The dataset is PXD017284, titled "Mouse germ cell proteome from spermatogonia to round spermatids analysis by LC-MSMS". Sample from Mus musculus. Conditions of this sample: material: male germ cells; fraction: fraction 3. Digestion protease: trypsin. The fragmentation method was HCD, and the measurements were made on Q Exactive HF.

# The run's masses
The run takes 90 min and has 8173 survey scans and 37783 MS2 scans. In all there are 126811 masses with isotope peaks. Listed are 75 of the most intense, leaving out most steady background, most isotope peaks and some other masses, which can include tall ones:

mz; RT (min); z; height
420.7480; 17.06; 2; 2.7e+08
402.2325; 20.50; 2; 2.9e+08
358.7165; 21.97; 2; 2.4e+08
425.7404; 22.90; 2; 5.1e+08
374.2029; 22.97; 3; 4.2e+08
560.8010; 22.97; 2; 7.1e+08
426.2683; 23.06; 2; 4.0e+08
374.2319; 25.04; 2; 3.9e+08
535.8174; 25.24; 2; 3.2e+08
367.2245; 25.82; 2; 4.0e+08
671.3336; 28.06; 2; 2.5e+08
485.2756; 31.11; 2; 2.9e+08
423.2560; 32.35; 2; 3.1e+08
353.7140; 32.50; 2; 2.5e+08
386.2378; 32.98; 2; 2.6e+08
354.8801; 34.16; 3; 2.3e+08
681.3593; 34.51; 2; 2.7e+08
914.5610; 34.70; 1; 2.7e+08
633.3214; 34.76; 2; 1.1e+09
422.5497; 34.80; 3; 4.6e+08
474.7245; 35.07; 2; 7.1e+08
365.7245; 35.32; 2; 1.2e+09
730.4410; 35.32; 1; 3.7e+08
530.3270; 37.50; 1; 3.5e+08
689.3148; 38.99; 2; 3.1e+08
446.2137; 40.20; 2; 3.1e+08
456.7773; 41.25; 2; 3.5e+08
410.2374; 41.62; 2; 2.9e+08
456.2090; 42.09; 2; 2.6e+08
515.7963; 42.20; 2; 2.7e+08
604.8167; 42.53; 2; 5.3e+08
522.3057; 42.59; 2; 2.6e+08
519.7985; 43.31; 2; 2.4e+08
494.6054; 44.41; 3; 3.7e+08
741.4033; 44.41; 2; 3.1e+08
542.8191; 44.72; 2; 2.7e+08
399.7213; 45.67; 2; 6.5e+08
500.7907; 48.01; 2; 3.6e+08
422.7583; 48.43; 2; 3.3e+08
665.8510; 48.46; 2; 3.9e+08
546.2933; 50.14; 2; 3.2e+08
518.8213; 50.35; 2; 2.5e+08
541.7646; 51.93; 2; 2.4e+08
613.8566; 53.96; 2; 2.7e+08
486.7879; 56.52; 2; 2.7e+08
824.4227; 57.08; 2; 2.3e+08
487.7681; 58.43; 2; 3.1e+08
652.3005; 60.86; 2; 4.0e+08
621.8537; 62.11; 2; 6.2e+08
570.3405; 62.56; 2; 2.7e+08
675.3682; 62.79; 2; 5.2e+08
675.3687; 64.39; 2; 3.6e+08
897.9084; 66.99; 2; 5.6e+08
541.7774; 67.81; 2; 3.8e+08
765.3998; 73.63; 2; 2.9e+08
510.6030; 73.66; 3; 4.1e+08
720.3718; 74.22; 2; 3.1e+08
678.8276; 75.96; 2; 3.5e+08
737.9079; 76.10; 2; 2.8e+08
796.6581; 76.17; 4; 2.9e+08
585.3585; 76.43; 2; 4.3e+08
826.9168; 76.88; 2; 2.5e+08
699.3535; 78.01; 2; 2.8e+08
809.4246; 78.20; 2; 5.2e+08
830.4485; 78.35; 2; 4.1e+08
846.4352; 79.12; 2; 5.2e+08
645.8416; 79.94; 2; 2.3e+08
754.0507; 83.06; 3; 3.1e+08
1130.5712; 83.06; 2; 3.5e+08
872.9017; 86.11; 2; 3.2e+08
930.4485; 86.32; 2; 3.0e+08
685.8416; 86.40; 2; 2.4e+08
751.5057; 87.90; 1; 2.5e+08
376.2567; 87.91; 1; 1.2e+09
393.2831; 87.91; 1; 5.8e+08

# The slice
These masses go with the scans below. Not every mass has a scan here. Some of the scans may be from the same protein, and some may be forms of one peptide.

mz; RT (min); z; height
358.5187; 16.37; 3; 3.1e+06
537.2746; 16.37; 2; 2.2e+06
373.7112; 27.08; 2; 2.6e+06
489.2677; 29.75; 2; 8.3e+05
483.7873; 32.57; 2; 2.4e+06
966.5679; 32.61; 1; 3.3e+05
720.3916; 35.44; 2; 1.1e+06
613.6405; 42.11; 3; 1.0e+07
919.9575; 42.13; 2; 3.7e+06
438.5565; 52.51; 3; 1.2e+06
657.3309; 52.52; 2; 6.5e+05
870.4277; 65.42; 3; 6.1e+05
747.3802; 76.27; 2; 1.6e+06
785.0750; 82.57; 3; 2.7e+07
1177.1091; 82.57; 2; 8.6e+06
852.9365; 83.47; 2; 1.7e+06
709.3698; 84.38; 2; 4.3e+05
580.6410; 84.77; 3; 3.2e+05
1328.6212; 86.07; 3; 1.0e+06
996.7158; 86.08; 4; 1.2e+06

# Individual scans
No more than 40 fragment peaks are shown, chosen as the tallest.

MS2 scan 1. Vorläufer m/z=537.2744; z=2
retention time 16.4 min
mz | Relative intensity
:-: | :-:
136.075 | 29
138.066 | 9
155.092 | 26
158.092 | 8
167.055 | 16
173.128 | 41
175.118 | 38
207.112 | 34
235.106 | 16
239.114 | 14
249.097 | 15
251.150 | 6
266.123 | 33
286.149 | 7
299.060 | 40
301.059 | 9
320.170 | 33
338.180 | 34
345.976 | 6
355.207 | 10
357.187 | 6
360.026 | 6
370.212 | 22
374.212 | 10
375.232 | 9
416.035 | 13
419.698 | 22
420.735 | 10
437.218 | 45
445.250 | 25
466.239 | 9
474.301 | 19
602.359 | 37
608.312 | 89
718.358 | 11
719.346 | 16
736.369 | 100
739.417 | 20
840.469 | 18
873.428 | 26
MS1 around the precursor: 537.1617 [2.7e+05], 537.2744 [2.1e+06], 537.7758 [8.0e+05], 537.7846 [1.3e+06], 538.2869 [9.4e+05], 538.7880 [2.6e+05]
Putative peptide: SLHQYAAQR, probability 99%
Source protein: Dymeclin (Dym, Q8CHY3)
Identified fragments:
175.118	y1
374.212	y3
445.250	y4
608.312	y5
736.369	y6
873.428	y7
437.218	y7(2+)
338.180	b3
466.239	b4
158.092	y1-NH3
286.149	y2-NH3
357.187	y3-NH3
719.346	y6-NH3
320.170	b3-H2O
173.128	a2
251.150	int. LH
266.123	int. HQ
136.075	imm(Y)
Likely interfering peptide: AYTHQVVTR [z=2] - b2 235.106, y3 375.232, y4 474.301, y5 602.359, y6 739.417, y7 840.469

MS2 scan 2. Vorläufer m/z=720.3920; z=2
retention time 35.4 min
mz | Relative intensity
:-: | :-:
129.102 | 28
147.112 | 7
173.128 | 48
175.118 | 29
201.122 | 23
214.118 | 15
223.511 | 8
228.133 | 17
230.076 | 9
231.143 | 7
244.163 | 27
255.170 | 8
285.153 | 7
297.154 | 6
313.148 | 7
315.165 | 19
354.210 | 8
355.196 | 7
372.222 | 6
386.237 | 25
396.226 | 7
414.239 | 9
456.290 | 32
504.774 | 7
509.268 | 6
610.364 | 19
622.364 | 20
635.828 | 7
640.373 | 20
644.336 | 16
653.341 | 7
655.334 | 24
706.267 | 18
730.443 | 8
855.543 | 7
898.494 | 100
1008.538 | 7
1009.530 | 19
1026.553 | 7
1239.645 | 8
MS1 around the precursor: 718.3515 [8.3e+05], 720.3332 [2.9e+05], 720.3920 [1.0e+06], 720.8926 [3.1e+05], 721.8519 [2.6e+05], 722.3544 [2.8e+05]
Putative peptide: SLGGVQPSQTIQPK, probability 99%
Source protein: Cyclin-dependent kinase 13 (Cdk13, Q69ZA1)
Identified fragments:
147.112	y1
244.163	y2
372.222	y3
898.494	y8
1026.553	y9
201.122	b2
315.165	b4
129.102	y1-H2O
354.210	y3-H2O
355.196	y3-NH3
1008.538	y9-H2O
1009.530	y9-NH3
504.774	y9-H2O(2+)
297.154	b4-H2O
396.226	b5-H2O
173.128	a2
214.118	int. GGV
228.133	int. VQ
285.153	int. GVQ
313.148	int. QPS
655.334	int. PSQTIQ

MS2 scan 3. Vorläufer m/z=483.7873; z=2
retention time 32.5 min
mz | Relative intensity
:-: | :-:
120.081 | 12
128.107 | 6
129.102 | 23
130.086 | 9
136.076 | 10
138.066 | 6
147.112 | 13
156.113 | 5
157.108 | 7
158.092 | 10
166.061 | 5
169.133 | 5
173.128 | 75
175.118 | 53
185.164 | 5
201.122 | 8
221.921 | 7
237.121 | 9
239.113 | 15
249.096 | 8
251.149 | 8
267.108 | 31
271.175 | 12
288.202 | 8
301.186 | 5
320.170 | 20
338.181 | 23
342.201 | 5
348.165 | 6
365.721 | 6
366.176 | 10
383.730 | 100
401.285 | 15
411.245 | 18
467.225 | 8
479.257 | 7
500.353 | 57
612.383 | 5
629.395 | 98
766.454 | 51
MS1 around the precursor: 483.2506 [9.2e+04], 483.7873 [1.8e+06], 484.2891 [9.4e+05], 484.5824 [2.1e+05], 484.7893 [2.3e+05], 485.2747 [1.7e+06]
Putative peptide: SIHEVILR, probability 99%
Source protein: Dymeclin (Dym, Q8CHY3)
Identified fragments:
175.118	y1
288.202	y2
401.285	y3
500.353	y4
629.395	y5
766.454	y6
383.730	y6(2+)
201.122	b2
338.181	b3
467.225	b4
157.108	y1-H2O
158.092	y1-NH3
271.175	y2-NH3
320.170	b3-H2O
173.128	a2
239.113	int. HE-CO
249.096	int. HE-H2O
251.149	int. IH
267.108	int. HE
342.201	int. EVI
348.165	int. HEV-H2O
366.176	int. HEV
479.257	int. IHEV

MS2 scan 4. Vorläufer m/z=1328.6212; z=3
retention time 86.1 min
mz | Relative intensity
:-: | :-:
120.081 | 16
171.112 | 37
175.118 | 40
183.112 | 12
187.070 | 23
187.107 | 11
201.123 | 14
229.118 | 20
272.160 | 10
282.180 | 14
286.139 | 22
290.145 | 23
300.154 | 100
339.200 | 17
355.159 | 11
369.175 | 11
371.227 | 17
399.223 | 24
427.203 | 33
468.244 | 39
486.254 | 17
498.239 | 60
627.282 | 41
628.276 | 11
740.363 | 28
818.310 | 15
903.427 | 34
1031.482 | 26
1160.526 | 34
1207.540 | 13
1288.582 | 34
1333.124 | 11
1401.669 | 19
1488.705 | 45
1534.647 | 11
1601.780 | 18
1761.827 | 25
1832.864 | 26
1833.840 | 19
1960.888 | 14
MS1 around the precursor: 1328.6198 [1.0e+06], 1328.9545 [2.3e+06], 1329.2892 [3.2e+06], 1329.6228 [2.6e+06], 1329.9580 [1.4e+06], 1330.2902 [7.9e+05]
Putative peptide: LGEVSVESENYIQAVEEFQAC(+57.02)LSLQEQYLEAHDR, probability 99%
Source protein: Nuclear autoantigenic sperm protein (Nasp, Q99MD9)
Identified fragments:
175.118	y1
290.145	y2
427.203	y3
498.239	y4
627.282	y5
740.363	y6
903.427	y7
1031.482	y8
1160.526	y9
1288.582	y10
1401.669	y11
1488.705	y12
1601.780	y13
1761.827	y14
1832.864	y15
1960.888	y16
171.112	b2
300.154	b3
399.223	b4
486.254	b5
1207.540	b11
1833.840	y31-H2O(2+)
468.244	b5-H2O
272.160	a3
371.227	a4
183.112	int. LS-H2O
187.070	int. GE
187.107	int. VS
201.123	int. LS
229.118	int. EV
286.139	int. GEV
120.081	imm(F)

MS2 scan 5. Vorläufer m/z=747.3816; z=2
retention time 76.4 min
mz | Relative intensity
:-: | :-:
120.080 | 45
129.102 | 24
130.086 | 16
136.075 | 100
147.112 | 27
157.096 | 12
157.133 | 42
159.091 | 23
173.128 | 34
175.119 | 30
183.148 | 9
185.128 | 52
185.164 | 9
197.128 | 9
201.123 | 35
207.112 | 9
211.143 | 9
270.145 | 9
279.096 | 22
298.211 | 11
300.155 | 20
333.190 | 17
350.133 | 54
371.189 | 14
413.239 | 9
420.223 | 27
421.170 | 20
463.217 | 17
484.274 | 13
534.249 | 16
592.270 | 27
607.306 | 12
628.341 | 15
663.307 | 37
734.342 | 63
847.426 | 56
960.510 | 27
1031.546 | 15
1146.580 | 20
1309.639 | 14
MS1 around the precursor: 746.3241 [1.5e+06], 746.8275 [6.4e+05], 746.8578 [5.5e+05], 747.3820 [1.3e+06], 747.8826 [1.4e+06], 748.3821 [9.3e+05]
Putative peptide: IAYDALLAAGDSWK, probability 99%
Source protein: ADP-ribosylhydrolase ARH1 (Adprh, P54923)
Identified fragments:
147.112	y1
333.190	y2
420.223	y3
592.270	y5
663.307	y6
734.342	y7
847.426	y8
960.510	y9
1031.546	y10
1146.580	y11
1309.639	y12
185.128	b2
463.217	b4
534.249	b5
129.102	y1-H2O
130.086	y1-NH3
157.133	a2
279.096	int. YD
298.211	int. ALL
300.155	int. DAL
350.133	int. AYD
413.239	int. DALL
421.170	int. AYDA
136.075	imm(Y)
159.091	imm(W)

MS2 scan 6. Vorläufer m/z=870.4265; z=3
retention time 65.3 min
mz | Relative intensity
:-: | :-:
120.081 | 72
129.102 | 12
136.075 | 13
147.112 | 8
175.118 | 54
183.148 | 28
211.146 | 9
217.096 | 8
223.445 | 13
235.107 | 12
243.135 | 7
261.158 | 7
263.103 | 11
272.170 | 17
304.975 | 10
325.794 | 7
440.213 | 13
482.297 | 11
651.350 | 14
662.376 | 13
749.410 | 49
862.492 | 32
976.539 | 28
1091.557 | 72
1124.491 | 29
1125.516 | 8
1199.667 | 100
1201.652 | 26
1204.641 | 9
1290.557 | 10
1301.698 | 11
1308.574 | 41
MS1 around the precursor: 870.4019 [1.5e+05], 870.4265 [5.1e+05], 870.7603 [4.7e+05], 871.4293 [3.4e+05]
Putative peptide: FDGSETRPFSPSPLN(+0.98)NISSTVTVR, probability 85%
Source protein: Telomere-associated protein RIF1 (Rif1, Q6PR54)
Identified fragments:
175.118	y1
662.376	y6
749.410	y7
862.492	y8
976.539	y9
1091.557	y10
1204.641	y11
1301.698	y12
651.350	y12(2+)
263.103	b2
1124.491	b10
1308.574	b12
1290.557	b12-H2O
235.107	a2
440.213	int. PLN(+0.98)N
120.081	imm(F)

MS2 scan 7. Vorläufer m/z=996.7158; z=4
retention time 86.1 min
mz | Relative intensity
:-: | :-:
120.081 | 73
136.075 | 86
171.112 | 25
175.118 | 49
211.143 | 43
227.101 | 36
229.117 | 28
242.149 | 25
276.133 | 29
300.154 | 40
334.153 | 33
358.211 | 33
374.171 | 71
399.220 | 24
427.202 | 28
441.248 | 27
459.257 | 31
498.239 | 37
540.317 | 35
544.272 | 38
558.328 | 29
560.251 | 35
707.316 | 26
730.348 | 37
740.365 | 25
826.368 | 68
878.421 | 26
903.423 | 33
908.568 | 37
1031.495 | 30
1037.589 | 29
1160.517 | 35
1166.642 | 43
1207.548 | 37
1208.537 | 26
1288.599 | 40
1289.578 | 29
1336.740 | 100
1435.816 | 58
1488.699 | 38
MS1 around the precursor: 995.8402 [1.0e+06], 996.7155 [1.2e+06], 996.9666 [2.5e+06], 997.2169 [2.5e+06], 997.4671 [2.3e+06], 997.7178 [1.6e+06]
The same neutral mass as scan 4, at another charge and at about the same time. The peaks in common include that scan's y3, y4, y6, y7, y8, y9, y10 and y12.
Putative peptide: LGEVSVESENYIQAVEEFQAC(+57.02)LSLQEQYLEAHDR, probability 90%
Source protein: Nuclear autoantigenic sperm protein (Nasp, Q99MD9)
Identified fragments:
175.118	y1
427.202	y3
498.239	y4
740.365	y6
903.423	y7
1031.495	y8
1160.517	y9
1288.599	y10
1488.699	y12
171.112	b2
300.154	b3
399.220	b4
1207.548	b11
120.081	imm(F)
136.075	imm(Y)

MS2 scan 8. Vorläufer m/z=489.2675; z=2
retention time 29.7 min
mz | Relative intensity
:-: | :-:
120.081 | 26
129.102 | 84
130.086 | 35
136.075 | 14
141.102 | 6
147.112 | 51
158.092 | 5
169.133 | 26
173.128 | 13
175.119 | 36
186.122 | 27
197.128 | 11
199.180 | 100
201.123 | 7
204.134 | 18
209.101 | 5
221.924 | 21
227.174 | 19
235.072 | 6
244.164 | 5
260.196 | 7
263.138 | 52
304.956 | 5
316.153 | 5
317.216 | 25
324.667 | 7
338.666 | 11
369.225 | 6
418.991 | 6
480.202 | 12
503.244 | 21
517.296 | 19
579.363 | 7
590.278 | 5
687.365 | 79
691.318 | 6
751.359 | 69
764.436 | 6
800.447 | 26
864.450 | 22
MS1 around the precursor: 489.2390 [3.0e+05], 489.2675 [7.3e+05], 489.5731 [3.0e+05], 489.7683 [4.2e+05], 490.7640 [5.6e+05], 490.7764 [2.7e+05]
Putative peptide: ILSM(+15.99)AEGIK, probability 99%
Source protein: CDKN2A-interacting protein (Cdkn2aip, Q8BI72)
Identified fragments:
147.112	y1
260.196	y2
317.216	y3
517.296	y5
751.359	y7
864.450	y8
227.174	b2
129.102	y1-H2O
130.086	y1-NH3
687.365	y7-CH4SO
800.447	y8-CH4SO
199.180	a2

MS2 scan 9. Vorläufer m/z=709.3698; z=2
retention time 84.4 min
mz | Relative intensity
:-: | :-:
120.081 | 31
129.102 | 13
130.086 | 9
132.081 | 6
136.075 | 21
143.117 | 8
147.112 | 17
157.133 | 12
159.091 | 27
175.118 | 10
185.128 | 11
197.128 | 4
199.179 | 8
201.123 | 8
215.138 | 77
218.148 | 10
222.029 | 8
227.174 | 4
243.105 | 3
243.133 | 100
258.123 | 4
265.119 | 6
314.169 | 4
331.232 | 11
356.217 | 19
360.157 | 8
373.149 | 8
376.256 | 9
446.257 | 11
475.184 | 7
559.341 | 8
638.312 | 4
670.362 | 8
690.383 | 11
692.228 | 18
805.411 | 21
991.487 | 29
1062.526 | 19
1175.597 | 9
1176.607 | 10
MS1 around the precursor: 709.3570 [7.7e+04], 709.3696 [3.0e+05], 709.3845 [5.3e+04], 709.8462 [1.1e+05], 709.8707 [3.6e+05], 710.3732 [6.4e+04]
Putative peptide: LELAWDMLDLAK, probability 99%
Source protein: Nuclear autoantigenic sperm protein (Nasp, Q99MD9)
Identified fragments:
147.112	y1
218.148	y2
331.232	y3
446.257	y4
559.341	y5
690.383	y6
805.411	y7
991.487	y8
1062.526	y9
1175.597	y10
243.133	b2
356.217	b3
129.102	y1-H2O
130.086	y1-NH3
201.123	y2-NH3
215.138	a2
157.133	int. LA-CO
185.128	int. LA
258.123	int. AW
314.169	int. ELA
360.157	int. DML
373.149	int. AWD
475.184	int. DMLD
159.091	imm(W)
1176.607	y10 M+1

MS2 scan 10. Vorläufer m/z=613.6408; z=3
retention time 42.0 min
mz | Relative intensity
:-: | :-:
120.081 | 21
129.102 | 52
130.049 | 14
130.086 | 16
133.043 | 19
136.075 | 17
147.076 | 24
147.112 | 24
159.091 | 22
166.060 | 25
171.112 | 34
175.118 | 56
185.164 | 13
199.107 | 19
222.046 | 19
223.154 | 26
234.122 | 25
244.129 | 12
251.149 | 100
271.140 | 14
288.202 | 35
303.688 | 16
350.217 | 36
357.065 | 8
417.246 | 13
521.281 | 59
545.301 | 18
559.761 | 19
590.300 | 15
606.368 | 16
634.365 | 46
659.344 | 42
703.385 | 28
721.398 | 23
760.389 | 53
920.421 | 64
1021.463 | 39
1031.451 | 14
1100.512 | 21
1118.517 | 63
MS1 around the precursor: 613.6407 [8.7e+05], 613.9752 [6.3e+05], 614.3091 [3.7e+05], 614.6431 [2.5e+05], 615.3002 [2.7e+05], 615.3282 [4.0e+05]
Putative peptide: LHVGNISPTC(+57.02)TNQELR, probability 99%
Source protein: RNA-binding protein 4B (Rbm4b, Q8VE92) (or a close relative)
Identified fragments:
175.118	y1
288.202	y2
417.246	y3
545.301	y4
659.344	y5
760.389	y6
920.421	y7
1021.463	y8
1118.517	y9
559.761	y9(2+)
251.149	b2
350.217	b3
521.281	b5
634.365	b6
721.398	b7
1100.512	y9-H2O
703.385	b7-H2O
223.154	a2
606.368	a6
171.112	int. PT-CO
199.107	int. PT
271.140	int. VGN
133.043	imm(C(cam))

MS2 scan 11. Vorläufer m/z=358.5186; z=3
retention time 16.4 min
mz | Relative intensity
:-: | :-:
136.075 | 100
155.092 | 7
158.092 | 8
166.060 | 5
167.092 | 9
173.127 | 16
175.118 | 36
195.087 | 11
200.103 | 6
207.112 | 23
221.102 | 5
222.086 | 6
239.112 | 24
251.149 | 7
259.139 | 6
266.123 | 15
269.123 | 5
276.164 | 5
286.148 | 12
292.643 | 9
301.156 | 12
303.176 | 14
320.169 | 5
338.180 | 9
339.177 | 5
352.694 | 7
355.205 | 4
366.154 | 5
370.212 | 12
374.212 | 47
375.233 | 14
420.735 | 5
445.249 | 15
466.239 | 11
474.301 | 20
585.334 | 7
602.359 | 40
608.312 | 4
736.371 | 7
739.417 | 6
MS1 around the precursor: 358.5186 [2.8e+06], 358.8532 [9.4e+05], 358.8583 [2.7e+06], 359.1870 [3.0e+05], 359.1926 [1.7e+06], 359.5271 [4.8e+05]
The same neutral mass as scan 1, in a different charge state and at about the same time. Shared peaks include that scan's b3, b4, y1, y3, y4, y5 and y6.
Putative peptide: SLHQYAAQR, probability 99%
Source protein: Dymeclin (Dym, Q8CHY3)
Identified fragments:
175.118	y1
303.176	y2
374.212	y3
445.249	y4
608.312	y5
736.371	y6
338.180	b3
466.239	b4
158.092	y1-NH3
286.148	y2-NH3
320.169	b3-H2O
173.127	a2
200.103	int. AQ
251.149	int. LH
266.123	int. HQ
136.075	imm(Y)
Likely interfering peptide: AYTHQVVTR [z=3] - y2 276.164, y3 375.233, y4 474.301, y5 602.359, y6 739.417

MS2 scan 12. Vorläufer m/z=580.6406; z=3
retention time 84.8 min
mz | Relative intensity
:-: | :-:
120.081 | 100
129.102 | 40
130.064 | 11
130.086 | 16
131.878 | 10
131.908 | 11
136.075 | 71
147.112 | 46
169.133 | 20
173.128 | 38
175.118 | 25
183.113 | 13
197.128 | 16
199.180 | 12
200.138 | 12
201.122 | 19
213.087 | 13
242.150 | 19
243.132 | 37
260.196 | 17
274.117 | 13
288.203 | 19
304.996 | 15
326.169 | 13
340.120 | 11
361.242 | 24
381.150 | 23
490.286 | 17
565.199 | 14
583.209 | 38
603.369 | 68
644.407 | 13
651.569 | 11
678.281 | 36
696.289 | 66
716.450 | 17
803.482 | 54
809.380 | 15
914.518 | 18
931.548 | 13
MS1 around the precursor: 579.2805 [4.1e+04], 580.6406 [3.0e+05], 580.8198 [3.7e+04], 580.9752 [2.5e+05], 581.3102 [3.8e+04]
Putative peptide: NEHN(+0.98)SILQSLLETLK, probability 80%; or N(+0.98)EHNSILQSLLETLK, probability 15%
These differ only in where the modification sits.
Source protein: Kinesin light chain 1 (Klc1, O88447)
Identified fragments for the first candidate:
147.112	y1
260.196	y2
361.242	y3
490.286	y4
603.369	y5
716.450	y6
803.482	y7
931.548	y8
381.150	b3
583.209	b5
696.289	b6
809.380	b7
129.102	y1-H2O
130.086	y1-NH3
914.518	y8-NH3
565.199	b5-H2O
678.281	b6-H2O
173.128	int. SI-CO
183.113	int. SI-H2O
201.122	int. SI
242.150	int. LQ
243.132	int. LE

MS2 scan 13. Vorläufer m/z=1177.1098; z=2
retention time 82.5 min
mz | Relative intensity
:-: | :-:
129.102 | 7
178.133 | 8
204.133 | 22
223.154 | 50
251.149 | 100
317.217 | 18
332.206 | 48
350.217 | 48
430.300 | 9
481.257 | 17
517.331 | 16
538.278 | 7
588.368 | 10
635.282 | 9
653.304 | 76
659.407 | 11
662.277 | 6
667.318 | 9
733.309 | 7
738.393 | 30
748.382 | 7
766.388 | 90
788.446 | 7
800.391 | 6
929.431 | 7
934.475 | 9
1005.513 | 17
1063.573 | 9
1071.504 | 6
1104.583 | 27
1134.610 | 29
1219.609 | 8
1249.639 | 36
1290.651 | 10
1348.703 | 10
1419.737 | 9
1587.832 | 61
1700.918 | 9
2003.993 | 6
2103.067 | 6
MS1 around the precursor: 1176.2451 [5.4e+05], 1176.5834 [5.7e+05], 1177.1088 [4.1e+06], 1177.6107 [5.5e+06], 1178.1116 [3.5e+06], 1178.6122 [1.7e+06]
Putative peptide: HLVMGDIPAAVN(+0.98)AFQEAASLLGK, probability 99%
Source protein: Nuclear autoantigenic sperm protein (Nasp, Q99MD9)
Identified fragments:
204.133	y2
317.217	y3
430.300	y4
517.331	y5
588.368	y6
659.407	y7
788.446	y8
1063.573	y10
1134.610	y11
1249.639	y12
1348.703	y13
1419.737	y14
1587.832	y16
1700.918	y17
2003.993	y20
2103.067	y21
251.149	b2
350.217	b3
481.257	b4
538.278	b5
653.304	b6
766.388	b7
934.475	b9
1005.513	b10
1104.583	b11
1219.609	b12
1290.651	b13
129.102	y1-H2O
332.206	b3-H2O
748.382	b7-H2O
223.154	a2
738.393	a7

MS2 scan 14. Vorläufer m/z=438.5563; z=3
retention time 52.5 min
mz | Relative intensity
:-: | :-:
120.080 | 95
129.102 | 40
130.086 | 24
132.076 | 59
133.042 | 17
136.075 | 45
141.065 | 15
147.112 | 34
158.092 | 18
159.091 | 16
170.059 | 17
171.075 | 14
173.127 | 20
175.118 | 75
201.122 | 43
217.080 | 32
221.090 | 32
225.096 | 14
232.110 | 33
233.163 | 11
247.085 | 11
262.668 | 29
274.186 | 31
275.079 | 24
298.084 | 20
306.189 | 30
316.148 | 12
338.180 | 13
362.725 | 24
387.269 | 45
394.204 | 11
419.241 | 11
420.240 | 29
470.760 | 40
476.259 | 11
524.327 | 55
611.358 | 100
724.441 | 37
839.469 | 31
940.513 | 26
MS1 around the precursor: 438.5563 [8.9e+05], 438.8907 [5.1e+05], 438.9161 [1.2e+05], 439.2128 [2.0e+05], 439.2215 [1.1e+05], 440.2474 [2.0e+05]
Putative peptide: NC(+57.02)VTDISHLVR, probability 99%
Source protein: Nuclear autoantigenic sperm protein (Nasp, Q99MD9)
Identified fragments:
175.118	y1
274.186	y2
387.269	y3
524.327	y4
262.668	y4(2+)
611.358	y5
724.441	y6
362.725	y6(2+)
839.469	y7
420.240	y7(2+)
940.513	y8
470.760	y8(2+)
275.079	b2
158.092	y1-NH3
247.085	a2
173.127	int. VT-CO
201.122	int. VT
217.080	int. TD
225.096	int. SH
316.148	int. VTD
338.180	int. ISH
133.042	imm(C(cam))

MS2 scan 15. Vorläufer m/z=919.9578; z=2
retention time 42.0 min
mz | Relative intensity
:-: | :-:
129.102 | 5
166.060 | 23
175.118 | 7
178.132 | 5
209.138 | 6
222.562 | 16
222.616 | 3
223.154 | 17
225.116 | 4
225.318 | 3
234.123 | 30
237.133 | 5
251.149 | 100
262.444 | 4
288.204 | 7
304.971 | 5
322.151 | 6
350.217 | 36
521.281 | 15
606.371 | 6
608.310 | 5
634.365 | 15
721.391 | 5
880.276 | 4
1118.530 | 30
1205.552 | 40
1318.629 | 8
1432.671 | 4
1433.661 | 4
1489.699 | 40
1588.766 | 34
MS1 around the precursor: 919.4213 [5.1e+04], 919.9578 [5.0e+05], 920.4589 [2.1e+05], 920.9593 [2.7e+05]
Same neutral mass as scan 10, at another charge and at about the same time. Shared peaks include scan 10's b2, b3, b5, b6, b7, y1, y2 and y9.
Putative peptide: LHVGNISPTC(+57.02)TNQELR, probability 99%
Source protein: RNA-binding protein 4B (Rbm4b, Q8VE92) (or a close relative)
Identified fragments:
175.118	y1
288.204	y2
1118.530	y9
1205.552	y10
1318.629	y11
1432.671	y12
1489.699	y13
1588.766	y14
251.149	b2
350.217	b3
521.281	b5
634.365	b6
721.391	b7
223.154	a2
606.371	a6
209.138	int. HV-CO
237.133	int. HV

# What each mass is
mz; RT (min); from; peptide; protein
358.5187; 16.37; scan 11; SLHQYAAQR; Dym
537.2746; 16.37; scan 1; SLHQYAAQR; Dym
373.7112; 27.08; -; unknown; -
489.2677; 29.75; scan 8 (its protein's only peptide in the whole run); ILSM(+15.99)AEGIK; Cdkn2aip (rests on one peptide)
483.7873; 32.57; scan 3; SIHEVILR; Dym
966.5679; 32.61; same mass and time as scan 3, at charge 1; SIHEVILR; Dym
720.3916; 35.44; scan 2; SLGGVQPSQTIQPK; Cdk13
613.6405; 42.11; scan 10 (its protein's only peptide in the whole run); LHVGNISPTC(+57.02)TNQELR; Rbm4b (or a close relative) (rests on one peptide)
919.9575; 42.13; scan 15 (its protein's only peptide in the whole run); LHVGNISPTC(+57.02)TNQELR; Rbm4b (or a close relative) (rests on one peptide)
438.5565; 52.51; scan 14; NC(+57.02)VTDISHLVR; Nasp
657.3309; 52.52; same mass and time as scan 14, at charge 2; NC(+57.02)VTDISHLVR; Nasp
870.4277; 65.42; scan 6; FDGSETRPFSPSPLN(+0.98)NISSTVTVR; Rif1
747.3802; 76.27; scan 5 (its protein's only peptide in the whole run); IAYDALLAAGDSWK; Adprh (rests on one peptide)
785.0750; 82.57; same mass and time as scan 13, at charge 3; HLVMGDIPAAVN(+0.98)AFQEAASLLGK; Nasp
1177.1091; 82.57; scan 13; HLVMGDIPAAVN(+0.98)AFQEAASLLGK; Nasp
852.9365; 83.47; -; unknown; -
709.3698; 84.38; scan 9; LELAWDMLDLAK; Nasp
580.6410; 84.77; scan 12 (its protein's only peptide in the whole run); NEHN(+0.98)SILQSLLETLK (site uncertain); Klc1 (rests on one peptide)
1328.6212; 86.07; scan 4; LGEVSVESENYIQAVEEFQAC(+57.02)LSLQEQYLEAHDR; Nasp
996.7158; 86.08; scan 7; LGEVSVESENYIQAVEEFQAC(+57.02)LSLQEQYLEAHDR; Nasp

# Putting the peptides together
- Scans 1, 3 and 11: 2 peptides of Dymeclin (Dym, Q8CHY3). These scans cover residues 413-420 and 476-484 of its 669 residues.
- Scans 4, 7, 9, 13 and 14: 4 peptides of Nuclear autoantigenic sperm protein (Nasp, Q99MD9). These scans cover residues 53-75, 501-512, 534-567 and 693-703 of its 773 residues.